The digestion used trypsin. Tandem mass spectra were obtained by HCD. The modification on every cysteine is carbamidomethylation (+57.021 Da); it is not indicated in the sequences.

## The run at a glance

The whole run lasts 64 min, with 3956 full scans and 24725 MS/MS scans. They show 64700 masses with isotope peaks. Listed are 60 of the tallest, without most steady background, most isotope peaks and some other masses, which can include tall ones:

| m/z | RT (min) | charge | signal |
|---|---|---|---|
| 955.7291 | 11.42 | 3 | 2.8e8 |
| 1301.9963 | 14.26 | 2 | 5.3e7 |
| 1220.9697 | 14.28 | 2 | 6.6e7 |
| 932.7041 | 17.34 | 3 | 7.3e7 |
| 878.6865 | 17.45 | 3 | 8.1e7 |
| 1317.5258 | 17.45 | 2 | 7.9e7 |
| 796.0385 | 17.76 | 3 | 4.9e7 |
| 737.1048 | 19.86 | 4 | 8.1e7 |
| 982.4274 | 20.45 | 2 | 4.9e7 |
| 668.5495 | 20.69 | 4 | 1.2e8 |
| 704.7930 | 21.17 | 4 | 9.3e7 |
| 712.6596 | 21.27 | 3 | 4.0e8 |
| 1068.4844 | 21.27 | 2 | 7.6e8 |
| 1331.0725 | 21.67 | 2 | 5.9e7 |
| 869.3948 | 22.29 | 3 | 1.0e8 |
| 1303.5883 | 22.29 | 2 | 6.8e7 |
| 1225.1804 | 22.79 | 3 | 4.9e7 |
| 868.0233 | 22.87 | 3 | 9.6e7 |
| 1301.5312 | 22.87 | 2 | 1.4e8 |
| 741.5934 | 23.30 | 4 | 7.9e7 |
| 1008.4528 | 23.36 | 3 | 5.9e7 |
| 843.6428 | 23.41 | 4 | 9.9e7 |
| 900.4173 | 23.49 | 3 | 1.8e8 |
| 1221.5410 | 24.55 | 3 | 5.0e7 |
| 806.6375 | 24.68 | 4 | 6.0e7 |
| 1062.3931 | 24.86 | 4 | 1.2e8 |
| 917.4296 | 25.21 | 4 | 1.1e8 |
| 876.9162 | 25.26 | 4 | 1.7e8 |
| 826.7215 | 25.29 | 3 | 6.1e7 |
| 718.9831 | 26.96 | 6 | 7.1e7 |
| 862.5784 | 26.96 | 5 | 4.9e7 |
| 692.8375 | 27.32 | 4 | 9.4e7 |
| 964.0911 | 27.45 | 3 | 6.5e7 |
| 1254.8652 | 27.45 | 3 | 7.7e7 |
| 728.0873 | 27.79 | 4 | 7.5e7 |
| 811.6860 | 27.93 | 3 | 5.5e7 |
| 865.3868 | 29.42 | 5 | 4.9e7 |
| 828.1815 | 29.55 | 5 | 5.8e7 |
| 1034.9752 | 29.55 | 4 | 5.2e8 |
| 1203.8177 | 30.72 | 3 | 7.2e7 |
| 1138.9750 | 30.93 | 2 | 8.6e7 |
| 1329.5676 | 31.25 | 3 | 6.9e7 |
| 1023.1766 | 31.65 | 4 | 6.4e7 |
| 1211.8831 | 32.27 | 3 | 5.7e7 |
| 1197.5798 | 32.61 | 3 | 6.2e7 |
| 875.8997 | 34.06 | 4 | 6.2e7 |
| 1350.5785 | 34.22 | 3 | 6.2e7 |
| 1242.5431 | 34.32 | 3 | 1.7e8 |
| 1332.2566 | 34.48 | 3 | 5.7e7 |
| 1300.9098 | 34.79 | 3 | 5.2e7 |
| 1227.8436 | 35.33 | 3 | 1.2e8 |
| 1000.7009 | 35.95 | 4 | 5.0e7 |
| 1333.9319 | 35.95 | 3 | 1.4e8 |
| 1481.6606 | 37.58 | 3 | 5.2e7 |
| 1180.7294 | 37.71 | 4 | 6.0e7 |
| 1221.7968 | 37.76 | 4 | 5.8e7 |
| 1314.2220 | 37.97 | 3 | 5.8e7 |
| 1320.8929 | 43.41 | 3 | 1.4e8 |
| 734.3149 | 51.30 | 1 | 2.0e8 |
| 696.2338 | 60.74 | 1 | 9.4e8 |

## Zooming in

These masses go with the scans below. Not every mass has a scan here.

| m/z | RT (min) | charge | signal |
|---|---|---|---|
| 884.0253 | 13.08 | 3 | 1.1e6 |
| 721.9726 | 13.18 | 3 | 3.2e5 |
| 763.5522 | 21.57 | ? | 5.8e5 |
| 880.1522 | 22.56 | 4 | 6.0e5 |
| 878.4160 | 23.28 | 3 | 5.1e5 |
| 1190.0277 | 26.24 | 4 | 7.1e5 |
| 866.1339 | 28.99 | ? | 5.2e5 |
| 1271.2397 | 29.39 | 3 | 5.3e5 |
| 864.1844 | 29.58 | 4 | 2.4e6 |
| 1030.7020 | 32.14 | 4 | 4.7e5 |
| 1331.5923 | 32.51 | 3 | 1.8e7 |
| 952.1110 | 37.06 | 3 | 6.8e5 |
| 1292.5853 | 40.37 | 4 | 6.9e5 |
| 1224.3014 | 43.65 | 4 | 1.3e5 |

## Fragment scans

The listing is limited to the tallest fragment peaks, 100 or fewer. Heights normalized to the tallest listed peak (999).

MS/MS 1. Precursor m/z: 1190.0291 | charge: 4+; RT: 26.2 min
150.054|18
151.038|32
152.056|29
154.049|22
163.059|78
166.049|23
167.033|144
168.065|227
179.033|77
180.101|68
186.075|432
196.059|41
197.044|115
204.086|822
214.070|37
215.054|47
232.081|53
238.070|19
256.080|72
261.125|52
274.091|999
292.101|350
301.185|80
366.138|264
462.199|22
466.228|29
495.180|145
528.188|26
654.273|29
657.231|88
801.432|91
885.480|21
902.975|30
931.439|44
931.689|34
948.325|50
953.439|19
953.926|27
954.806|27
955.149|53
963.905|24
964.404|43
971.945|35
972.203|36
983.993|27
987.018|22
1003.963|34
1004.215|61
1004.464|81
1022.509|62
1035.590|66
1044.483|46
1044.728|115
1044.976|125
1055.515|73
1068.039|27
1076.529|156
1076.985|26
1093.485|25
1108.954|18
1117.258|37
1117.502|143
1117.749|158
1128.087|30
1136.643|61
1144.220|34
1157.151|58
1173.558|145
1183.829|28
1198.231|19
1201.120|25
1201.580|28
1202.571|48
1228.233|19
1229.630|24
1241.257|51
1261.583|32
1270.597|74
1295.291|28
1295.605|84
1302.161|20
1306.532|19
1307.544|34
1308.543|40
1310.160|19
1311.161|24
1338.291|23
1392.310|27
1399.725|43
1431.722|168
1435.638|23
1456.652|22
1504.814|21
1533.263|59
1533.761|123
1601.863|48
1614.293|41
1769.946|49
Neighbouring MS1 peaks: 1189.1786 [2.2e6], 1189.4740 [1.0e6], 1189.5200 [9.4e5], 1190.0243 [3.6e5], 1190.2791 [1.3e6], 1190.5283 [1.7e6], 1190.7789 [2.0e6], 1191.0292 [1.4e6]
Rank 1: unassigned

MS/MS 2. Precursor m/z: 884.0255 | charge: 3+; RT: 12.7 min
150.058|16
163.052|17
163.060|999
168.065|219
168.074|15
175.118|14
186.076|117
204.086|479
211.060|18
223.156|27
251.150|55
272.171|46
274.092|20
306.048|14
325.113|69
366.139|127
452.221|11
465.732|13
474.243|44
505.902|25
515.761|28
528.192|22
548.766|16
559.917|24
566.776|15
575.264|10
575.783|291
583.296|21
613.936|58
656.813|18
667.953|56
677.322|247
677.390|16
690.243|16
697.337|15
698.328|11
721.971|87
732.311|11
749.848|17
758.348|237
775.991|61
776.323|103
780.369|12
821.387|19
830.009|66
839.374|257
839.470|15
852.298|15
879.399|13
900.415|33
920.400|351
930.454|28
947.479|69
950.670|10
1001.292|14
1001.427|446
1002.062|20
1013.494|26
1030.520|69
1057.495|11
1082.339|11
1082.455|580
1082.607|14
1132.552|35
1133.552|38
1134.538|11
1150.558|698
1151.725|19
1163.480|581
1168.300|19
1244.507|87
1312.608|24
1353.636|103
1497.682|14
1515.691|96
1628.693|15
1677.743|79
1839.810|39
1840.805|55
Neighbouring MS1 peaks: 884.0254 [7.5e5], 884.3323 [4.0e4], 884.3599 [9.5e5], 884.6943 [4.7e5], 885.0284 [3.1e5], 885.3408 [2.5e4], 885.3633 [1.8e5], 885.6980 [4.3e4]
Rank 1: HLN(HexNAc2Hex8)SSHPR
Probability: 90%
Assigned peaks:
* 168.065 = ox HexNAc-2H2O
* 175.118 = y1
* 186.076 = ox HexNAc-H2O
* 204.086 = ox HexNAc
* 223.156 = a2
* 251.150 = b2
* 272.171 = y2
* 366.139 = ox HexHexNAc
* 452.221 = b4
* 474.243 = Y0^2
* 505.902 = Y3^3
* 528.192 = ox Hex2HexNAc
* 559.917 = Y4^3
* 575.783 = Y1^2
* 583.296 = y5
* 613.936 = Y5^3
* 677.322 = Y2^2
* 697.337 = y6
* 758.348 = Y3^2
* 839.374 = Y4^2
* 920.400 = Y5^2
* 947.479 = Y0
* 1150.558 = Y1
* 1353.636 = Y2
* 1515.691 = Y3
* 1677.743 = Y4
* 1839.810 = Y5
* 1840.805 = Y5 iso1

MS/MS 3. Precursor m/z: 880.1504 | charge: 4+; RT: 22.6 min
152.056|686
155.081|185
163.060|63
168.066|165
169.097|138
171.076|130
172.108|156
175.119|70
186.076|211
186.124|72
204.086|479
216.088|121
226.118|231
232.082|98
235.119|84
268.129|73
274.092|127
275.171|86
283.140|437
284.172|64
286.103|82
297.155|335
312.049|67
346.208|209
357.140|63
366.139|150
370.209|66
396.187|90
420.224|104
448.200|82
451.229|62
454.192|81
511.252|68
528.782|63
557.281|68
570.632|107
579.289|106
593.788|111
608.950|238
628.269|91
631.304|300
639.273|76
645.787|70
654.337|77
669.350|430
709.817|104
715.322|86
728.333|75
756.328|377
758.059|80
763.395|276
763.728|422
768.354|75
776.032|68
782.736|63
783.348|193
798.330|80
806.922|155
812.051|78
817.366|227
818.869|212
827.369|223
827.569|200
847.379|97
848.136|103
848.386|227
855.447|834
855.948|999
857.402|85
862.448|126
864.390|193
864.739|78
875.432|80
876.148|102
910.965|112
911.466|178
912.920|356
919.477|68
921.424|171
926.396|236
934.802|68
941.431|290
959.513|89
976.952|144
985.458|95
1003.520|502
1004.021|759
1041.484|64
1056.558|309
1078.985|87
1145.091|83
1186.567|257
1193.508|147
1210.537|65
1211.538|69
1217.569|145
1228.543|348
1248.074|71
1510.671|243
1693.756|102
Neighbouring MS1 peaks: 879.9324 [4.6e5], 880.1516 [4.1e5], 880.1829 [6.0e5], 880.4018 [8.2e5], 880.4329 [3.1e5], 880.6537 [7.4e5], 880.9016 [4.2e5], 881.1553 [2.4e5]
Rank 1: GAP(ox)GDRGEP(ox)GPP(ox)GPAGFAGPP(ox)GADGQP(ox)GAKGEP(ox)GDAGAK
Probability: 40%
Other possibilities: something unlisted (60%)
Assigned peaks:
* 226.118 = internal GPA
* 268.129 = internal P(ox)GP
* 275.171 = y3
* 283.140 = internal GPAG
* 286.103 = internal P(ox)GD
* 346.208 = y4
* 357.140 = internal AP(ox)GD
* 370.209 = internal P(ox)GAK
* 396.187 = internal P(ox)GPAG
* 454.192 = internal PP(ox)GAD
* 593.788 = y13^2
* 608.950 = y20^3
* 628.269 = internal P(ox)GDRGE
* 631.304 = y7
* 645.787 = b14^2
* 709.817 = b16^2
* 728.333 = a8
* 756.328 = b8
* 783.348 = b17^2
* 817.366 = y9
* 818.869 = b18^2
* 847.379 = b19^2
* 848.136 = y37^4
* 848.386 = y37^4 iso1
* 864.390 = y19^2
* 864.739 = y29^3
* 912.920 = y20^2
* 921.424 = y31^3
* 926.396 = b10
* 941.431 = y21^2
* 976.952 = y22^2
* 1041.484 = y23-18^2
* 1078.985 = y24^2
* 1186.567 = y13
* 1193.508 = b13
* 1248.074 = y28^2
* 1693.756 = b19

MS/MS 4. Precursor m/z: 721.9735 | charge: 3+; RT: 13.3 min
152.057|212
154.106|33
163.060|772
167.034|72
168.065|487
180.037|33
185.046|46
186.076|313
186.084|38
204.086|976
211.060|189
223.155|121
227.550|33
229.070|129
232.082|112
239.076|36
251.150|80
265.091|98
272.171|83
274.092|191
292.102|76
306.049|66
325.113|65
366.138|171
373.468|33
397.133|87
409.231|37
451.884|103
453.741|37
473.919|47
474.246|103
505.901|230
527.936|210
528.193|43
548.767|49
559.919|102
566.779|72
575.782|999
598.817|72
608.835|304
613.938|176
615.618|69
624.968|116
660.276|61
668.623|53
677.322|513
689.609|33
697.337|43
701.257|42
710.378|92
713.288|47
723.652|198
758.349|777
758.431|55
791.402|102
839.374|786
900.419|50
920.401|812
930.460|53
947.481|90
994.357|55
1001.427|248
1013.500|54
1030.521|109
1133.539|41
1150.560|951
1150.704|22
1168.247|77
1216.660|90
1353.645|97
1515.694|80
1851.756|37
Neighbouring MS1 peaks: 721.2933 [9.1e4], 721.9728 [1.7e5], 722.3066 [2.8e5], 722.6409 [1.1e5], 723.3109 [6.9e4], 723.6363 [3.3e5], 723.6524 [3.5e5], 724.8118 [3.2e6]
Rank 1: HLNSSHPR with an N-glycan of about 1216 Da, composition not settled
Probability: 90%
Assigned peaks:
* 168.065 = ox HexNAc-2H2O
* 186.076 = ox HexNAc-H2O
* 204.086 = ox HexNAc
* 223.155 = a2
* 251.150 = b2
* 272.171 = y2
* 366.138 = ox HexHexNAc
* 409.231 = y3
* 451.884 = Y2^3
* 474.246 = Y0^2
* 505.901 = Y3^3
* 528.193 = ox Hex2HexNAc
* 559.919 = Y4^3
* 575.782 = Y1^2
* 613.938 = Y5^3
* 677.322 = Y2^2
* 697.337 = y6
* 758.349 = Y3^2
* 839.374 = Y4^2
* 920.401 = Y5^2
* 947.481 = Y0
* 1150.560 = Y1
* 1353.645 = Y2
* 1515.694 = Y3

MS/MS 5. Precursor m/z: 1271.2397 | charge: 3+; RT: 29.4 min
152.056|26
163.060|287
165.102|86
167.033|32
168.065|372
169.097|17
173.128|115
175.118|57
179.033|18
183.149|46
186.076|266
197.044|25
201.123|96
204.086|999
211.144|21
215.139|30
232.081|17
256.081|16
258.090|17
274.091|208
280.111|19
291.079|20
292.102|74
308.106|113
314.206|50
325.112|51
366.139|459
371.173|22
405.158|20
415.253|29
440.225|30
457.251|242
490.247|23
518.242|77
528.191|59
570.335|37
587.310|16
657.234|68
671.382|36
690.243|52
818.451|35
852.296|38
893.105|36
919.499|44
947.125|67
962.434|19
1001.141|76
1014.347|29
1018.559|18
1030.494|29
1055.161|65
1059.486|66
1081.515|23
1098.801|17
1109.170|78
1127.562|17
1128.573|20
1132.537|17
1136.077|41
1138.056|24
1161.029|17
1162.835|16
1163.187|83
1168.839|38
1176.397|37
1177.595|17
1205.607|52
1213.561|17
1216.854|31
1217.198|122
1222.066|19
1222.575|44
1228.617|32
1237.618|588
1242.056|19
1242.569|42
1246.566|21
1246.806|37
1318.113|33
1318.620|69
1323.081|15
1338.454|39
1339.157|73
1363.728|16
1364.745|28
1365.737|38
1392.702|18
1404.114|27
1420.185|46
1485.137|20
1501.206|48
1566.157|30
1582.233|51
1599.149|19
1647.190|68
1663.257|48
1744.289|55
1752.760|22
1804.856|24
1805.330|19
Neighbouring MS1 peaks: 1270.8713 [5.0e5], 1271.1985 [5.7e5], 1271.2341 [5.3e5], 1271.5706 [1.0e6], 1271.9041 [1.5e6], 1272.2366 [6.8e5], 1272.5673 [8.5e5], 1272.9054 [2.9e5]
Rank 1: TVLTPATNHM(ox)GNVTFTIPANR with an N-glycan of about 1541 Da, composition not settled
Probability: 90%
Assigned peaks:
* 168.065 = ox HexNAc-2H2O
* 169.097 = internal PA
* 173.128 = a2
* 175.118 = y1
* 183.149 = internal IP-28
* 186.076 = ox HexNAc-H2O
* 201.123 = b2
* 204.086 = ox HexNAc
* 211.144 = internal IP
* 215.139 = internal LT
* 314.206 = b3
* 366.139 = ox HexHexNAc
* 415.253 = b4
* 440.225 = y4-17
* 457.251 = y4
* 528.191 = ox Hex2HexNAc
* 570.335 = y5
* 671.382 = y6
* 818.451 = y7
* 893.105 = Y2^3
* 919.499 = y8
* 947.125 = Y3^3
* 1001.141 = Y4^3
* 1018.559 = y9
* 1055.161 = Y5^3
* 1136.077 = Y0^2
* 1237.618 = Y1^2
* 1339.157 = Y2^2
* 1420.185 = Y3^2
* 1501.206 = Y4^2
* 1582.233 = Y5^2

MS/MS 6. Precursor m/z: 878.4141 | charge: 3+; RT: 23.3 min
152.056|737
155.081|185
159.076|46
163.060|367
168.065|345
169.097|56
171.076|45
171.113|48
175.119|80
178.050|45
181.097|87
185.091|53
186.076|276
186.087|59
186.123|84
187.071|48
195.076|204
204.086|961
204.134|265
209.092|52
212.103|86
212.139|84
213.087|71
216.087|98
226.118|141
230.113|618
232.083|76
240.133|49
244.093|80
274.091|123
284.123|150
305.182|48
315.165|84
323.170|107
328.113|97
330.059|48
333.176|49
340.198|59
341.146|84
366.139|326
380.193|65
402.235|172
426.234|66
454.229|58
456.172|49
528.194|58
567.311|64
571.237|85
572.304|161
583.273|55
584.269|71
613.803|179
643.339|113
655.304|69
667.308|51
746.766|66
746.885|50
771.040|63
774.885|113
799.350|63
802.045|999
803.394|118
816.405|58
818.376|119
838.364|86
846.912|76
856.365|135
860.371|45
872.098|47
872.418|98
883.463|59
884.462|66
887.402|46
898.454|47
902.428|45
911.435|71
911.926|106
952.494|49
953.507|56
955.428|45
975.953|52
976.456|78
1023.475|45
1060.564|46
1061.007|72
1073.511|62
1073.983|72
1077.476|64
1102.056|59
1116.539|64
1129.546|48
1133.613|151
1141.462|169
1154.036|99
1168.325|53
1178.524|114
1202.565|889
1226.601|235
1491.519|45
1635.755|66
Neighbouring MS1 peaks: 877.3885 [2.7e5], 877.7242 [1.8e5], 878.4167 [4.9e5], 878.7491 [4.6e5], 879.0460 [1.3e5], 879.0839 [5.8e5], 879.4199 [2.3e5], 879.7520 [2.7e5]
Rank 1: TQPGEGLEESGPPQPGGKEDAPAAEGK
Probability: 99%
Assigned peaks:
* 186.123 = y2-18
* 204.134 = y2
* 212.103 = b2-18
* 213.087 = b2-17
* 230.113 = b2
* 240.133 = internal APA
* 244.093 = internal GEG
* 284.123 = internal PGE
* 315.165 = y3-18
* 323.170 = internal PPQ
* 333.176 = y3
* 340.198 = internal PGGK
* 341.146 = internal PGEG
* 380.193 = internal GPPQ
* 454.229 = internal PGEGL
* 572.304 = y6
* 583.273 = internal PGEGLE
* 584.269 = internal PGGKED
* 613.803 = y13^2
* 643.339 = y7
* 774.885 = y16^2
* 802.045 = y25^3
* 803.394 = y17^2
* 846.912 = y18^2
* 872.418 = p-18^3
* 887.402 = y9
* 902.428 = y19-18^2
* 911.435 = y19^2
* 975.953 = y20^2
* 976.456 = y20^2 iso1
* 1061.007 = y22^2
* 1129.546 = y12
* 1154.036 = y24^2
* 1202.565 = y25^2
* 1226.601 = y13

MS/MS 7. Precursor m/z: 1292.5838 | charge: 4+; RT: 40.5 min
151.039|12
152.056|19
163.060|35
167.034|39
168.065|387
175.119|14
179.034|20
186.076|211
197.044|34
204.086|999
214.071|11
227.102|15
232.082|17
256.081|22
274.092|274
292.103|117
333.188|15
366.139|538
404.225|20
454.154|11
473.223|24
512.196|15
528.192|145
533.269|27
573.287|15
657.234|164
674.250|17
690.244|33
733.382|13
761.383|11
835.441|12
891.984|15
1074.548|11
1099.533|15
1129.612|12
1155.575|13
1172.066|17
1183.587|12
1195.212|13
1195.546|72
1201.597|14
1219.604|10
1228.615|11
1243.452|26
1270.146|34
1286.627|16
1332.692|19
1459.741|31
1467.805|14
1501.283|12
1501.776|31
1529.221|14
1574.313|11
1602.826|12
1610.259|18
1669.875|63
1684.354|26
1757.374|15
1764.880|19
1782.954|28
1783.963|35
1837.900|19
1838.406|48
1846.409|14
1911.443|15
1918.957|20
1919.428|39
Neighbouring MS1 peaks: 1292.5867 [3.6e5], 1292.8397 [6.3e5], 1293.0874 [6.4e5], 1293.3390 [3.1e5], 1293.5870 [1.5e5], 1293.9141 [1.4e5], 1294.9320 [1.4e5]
Rank 1: EANLTSSVTILPLPLQNATVEAGTR carrying about 2571 Da of N-glycan of unsettled composition, taking the precursor as the M+1 isotope peak
Probability: 90%
Assigned peaks:
* 168.065 = ox HexNAc-2H2O
* 175.119 = y1
* 186.076 = ox HexNAc-H2O
* 204.086 = ox HexNAc
* 274.092 = ox NeuAc-H2O
* 292.103 = ox NeuAc
* 333.188 = y3
* 366.139 = ox HexHexNAc
* 404.225 = y4
* 512.196 = ox HexHexNAcFuc
* 528.192 = ox Hex2HexNAc
* 533.269 = y5
* 657.234 = ox HexHexNAcNeuAc
* 733.382 = y7
* 1129.612 = b11
* 1501.283 = Y2^2
* 1501.776 = Y2^2 iso1
* 1574.313 = Y2+Fuc^2

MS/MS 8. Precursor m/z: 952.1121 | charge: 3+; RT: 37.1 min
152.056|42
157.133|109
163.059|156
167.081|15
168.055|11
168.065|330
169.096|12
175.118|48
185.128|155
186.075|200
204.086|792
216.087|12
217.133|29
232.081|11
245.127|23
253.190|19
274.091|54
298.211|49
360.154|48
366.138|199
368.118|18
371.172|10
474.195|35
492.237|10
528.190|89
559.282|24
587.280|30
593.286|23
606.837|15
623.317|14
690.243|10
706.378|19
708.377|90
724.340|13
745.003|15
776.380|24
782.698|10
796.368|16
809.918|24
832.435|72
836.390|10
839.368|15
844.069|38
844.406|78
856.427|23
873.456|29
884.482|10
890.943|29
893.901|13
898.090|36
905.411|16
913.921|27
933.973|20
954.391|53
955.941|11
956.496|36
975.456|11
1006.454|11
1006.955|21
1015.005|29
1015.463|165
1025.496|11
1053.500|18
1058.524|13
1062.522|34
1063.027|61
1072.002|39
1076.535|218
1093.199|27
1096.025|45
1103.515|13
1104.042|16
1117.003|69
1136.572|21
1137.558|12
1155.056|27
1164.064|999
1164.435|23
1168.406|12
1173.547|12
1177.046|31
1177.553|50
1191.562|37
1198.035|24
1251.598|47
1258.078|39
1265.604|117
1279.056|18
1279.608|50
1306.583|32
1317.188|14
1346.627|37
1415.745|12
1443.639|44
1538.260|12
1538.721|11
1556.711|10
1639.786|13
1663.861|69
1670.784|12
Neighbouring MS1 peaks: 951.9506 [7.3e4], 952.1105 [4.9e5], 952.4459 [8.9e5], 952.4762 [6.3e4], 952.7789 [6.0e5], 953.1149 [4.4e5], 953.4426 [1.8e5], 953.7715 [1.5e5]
Rank 1: ALLPFDNLHDDPCLLTN(HexNAc2Hex2)R
Probability: 90%
Assigned peaks:
* 157.133 = a2
* 168.065 = ox HexNAc-2H2O
* 175.118 = y1
* 185.128 = b2
* 186.075 = ox HexNAc-H2O
* 204.086 = ox HexNAc
* 217.133 = internal PF-28
* 245.127 = internal PF
* 298.211 = b3
* 360.154 = internal PFD
* 366.138 = ox HexHexNAc
* 368.118 = internal HDD
* 371.172 = internal PCL
* 474.195 = internal PFDN
* 528.190 = ox Hex2HexNAc
* 587.280 = internal PFDNL
* 724.340 = internal PFDNLH
* 776.380 = Y1^3
* 844.069 = Y2^3
* 844.406 = Y2^3 iso1
* 856.427 = y7-17
* 873.456 = y7
* 884.482 = b8
* 898.090 = Y3^3
* 905.411 = y15-17^2
* 913.921 = y15^2
* 975.456 = b17^2
* 1062.522 = Y0^2
* 1063.027 = Y0^2 iso1
* 1103.515 = y9
* 1136.572 = b10
* 1164.064 = Y1^2
* 1251.598 = b11
* 1265.604 = Y2^2
* 1346.627 = Y3^2

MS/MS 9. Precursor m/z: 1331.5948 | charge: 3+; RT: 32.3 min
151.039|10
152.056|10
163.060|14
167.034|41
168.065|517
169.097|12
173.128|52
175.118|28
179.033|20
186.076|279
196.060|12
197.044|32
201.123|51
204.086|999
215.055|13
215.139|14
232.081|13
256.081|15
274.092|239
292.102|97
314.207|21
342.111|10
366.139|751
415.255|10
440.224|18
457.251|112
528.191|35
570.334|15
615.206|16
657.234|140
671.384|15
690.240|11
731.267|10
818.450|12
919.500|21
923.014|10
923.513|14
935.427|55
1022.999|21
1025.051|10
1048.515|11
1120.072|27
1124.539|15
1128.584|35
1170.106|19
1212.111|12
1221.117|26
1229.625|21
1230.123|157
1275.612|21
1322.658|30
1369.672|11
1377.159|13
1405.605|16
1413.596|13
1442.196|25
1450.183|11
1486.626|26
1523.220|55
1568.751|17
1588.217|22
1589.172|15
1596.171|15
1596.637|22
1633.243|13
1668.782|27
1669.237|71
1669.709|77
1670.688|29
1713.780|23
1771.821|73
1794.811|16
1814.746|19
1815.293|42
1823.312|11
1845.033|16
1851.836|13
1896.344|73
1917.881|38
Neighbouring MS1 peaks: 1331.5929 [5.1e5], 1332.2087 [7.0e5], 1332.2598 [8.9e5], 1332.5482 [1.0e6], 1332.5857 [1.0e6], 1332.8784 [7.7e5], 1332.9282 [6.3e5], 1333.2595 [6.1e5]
Rank 1: unassigned

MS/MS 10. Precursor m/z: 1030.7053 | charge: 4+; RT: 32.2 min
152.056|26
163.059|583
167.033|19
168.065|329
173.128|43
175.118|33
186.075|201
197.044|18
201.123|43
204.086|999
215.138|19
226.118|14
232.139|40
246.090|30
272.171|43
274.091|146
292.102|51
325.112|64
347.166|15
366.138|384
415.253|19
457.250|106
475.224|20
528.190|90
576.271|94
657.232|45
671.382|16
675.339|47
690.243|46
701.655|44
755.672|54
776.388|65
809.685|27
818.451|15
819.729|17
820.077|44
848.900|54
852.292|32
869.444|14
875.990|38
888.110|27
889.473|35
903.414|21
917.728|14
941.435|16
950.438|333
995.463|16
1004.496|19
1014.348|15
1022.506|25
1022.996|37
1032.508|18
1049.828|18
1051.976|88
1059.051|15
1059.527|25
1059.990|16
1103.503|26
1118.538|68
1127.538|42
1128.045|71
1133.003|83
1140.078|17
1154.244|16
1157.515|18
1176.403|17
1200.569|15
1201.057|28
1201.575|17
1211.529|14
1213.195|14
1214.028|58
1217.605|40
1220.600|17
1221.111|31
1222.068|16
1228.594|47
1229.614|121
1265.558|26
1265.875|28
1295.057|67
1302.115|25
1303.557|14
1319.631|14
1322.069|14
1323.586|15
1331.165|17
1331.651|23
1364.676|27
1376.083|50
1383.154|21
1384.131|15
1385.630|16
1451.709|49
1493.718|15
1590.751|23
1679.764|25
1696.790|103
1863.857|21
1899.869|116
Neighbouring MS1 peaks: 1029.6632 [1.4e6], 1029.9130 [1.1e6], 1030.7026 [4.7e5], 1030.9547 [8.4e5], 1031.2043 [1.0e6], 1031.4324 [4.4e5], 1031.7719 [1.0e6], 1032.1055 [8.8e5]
Rank 1: no peptide assigned

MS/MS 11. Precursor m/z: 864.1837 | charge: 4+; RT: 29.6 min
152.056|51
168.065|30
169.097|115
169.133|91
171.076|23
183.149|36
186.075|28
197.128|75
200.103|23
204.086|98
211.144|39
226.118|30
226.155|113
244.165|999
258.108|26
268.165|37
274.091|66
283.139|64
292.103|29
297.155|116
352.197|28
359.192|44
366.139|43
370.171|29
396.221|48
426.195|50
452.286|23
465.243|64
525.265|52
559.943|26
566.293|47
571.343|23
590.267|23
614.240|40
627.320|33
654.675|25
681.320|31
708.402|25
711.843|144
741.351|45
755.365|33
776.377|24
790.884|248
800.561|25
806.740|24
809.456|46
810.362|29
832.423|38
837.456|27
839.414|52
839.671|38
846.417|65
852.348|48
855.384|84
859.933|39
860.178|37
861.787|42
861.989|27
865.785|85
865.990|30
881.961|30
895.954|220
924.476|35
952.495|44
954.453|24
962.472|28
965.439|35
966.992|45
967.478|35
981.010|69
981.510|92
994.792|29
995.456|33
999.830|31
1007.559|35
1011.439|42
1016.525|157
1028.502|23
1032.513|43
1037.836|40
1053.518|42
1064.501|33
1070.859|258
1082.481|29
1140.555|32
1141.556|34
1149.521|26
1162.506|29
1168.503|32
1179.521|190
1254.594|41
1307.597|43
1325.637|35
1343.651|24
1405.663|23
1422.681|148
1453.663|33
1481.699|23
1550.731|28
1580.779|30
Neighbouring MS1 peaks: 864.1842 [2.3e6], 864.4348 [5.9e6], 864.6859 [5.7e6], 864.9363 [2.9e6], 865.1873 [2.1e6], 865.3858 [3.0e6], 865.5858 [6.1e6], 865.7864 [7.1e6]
Rank 1: VPAQESQDVSGSRPAAPLIGAPANSEDTHLVDPK
Probability: 98%
Assigned peaks:
* 169.097 = internal PA
* 169.133 = a2
* 183.149 = internal PL-28
* 197.128 = b2
* 200.103 = internal AQ
* 211.144 = internal PL
* 226.118 = internal GAP
* 226.155 = y2-18
* 244.165 = y2
* 258.108 = internal QE
* 268.165 = b3
* 283.139 = internal PAN
* 297.155 = internal PAQ
* 352.197 = internal THL
* 359.192 = y3
* 370.171 = internal PANS
* 396.221 = b4
* 426.195 = internal PAQE
* 452.286 = internal PLIGA
* 465.243 = internal HLVD
* 525.265 = b5
* 571.343 = y5
* 614.240 = internal PANSED
* 708.402 = y6
* 711.843 = y13^2
* 755.365 = b15^2
* 790.884 = b16^2
* 809.456 = y7
* 832.423 = y16^2
* 839.414 = b17^2
* 855.384 = b8
* 859.933 = p-17^4
* 860.178 = p-17^4 iso1
* 895.954 = b18^2
* 924.476 = y8
* 952.495 = b19^2
* 954.453 = b9
* 981.010 = b20^2
* 981.510 = b20^2 iso1
* 1016.525 = b21^2
* 1032.513 = b31^3
* 1053.518 = y9
* 1070.859 = b32^3
* 1140.555 = y10
* 1141.556 = y10 iso1
* 1168.503 = b12-17
* 1254.594 = y11
* 1325.637 = y12
* 1405.663 = y13-17
* 1422.681 = y13
* 1550.731 = y15

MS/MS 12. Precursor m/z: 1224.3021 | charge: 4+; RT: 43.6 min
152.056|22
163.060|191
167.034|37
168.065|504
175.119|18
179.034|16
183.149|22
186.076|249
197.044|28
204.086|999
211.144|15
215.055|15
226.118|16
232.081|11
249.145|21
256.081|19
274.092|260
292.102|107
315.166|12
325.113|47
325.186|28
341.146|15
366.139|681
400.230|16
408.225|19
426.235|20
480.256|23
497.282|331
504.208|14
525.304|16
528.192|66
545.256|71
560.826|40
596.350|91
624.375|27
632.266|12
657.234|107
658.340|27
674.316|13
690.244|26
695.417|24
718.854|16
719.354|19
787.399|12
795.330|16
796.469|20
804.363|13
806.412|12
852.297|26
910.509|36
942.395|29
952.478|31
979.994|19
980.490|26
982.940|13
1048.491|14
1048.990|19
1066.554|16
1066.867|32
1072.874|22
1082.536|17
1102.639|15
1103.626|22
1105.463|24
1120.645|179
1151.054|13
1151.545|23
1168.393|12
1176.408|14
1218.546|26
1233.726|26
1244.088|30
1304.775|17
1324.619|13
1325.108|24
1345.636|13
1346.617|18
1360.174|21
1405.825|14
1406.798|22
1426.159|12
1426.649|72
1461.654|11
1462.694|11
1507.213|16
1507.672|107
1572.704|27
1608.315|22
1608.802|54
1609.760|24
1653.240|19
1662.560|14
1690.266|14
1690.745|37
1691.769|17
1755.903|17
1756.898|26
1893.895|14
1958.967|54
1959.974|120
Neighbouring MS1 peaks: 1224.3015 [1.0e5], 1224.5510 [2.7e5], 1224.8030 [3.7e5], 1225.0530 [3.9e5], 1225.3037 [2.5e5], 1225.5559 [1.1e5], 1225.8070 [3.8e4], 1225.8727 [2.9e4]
Rank 1: unassigned

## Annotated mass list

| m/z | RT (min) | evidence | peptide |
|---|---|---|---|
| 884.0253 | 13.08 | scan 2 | HLN(HexNAc2Hex8)SSHPR |
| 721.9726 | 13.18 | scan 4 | HLNSSHPR, glycosylated (about 1216 Da of glycan, composition uncertain) |
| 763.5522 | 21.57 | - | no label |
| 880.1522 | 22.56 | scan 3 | GAP(ox)GDRGEP(ox)GPP(ox)GPAGFAGPP(ox)GADGQP(ox)GAKGEP(ox)GDAGAK (only a guess) |
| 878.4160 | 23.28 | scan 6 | TQPGEGLEESGPPQPGGKEDAPAAEGK |
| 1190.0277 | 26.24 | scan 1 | no label |
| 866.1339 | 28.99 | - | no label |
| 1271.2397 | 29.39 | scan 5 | TVLTPATNHM(ox)GNVTFTIPANR, glycosylated (about 1541 Da of glycan, composition uncertain) |
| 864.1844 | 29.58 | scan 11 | VPAQESQDVSGSRPAAPLIGAPANSEDTHLVDPK |
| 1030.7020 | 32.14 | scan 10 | no label |
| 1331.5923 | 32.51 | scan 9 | no label |
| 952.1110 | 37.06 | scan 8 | ALLPFDNLHDDPCLLTN(HexNAc2Hex2)R |
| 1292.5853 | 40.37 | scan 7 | EANLTSSVTILPLPLQNATVEAGTR with an N-glycan of about 2571 Da, composition not settled, taking the precursor as the M+1 isotope peak |
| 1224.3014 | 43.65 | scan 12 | no label |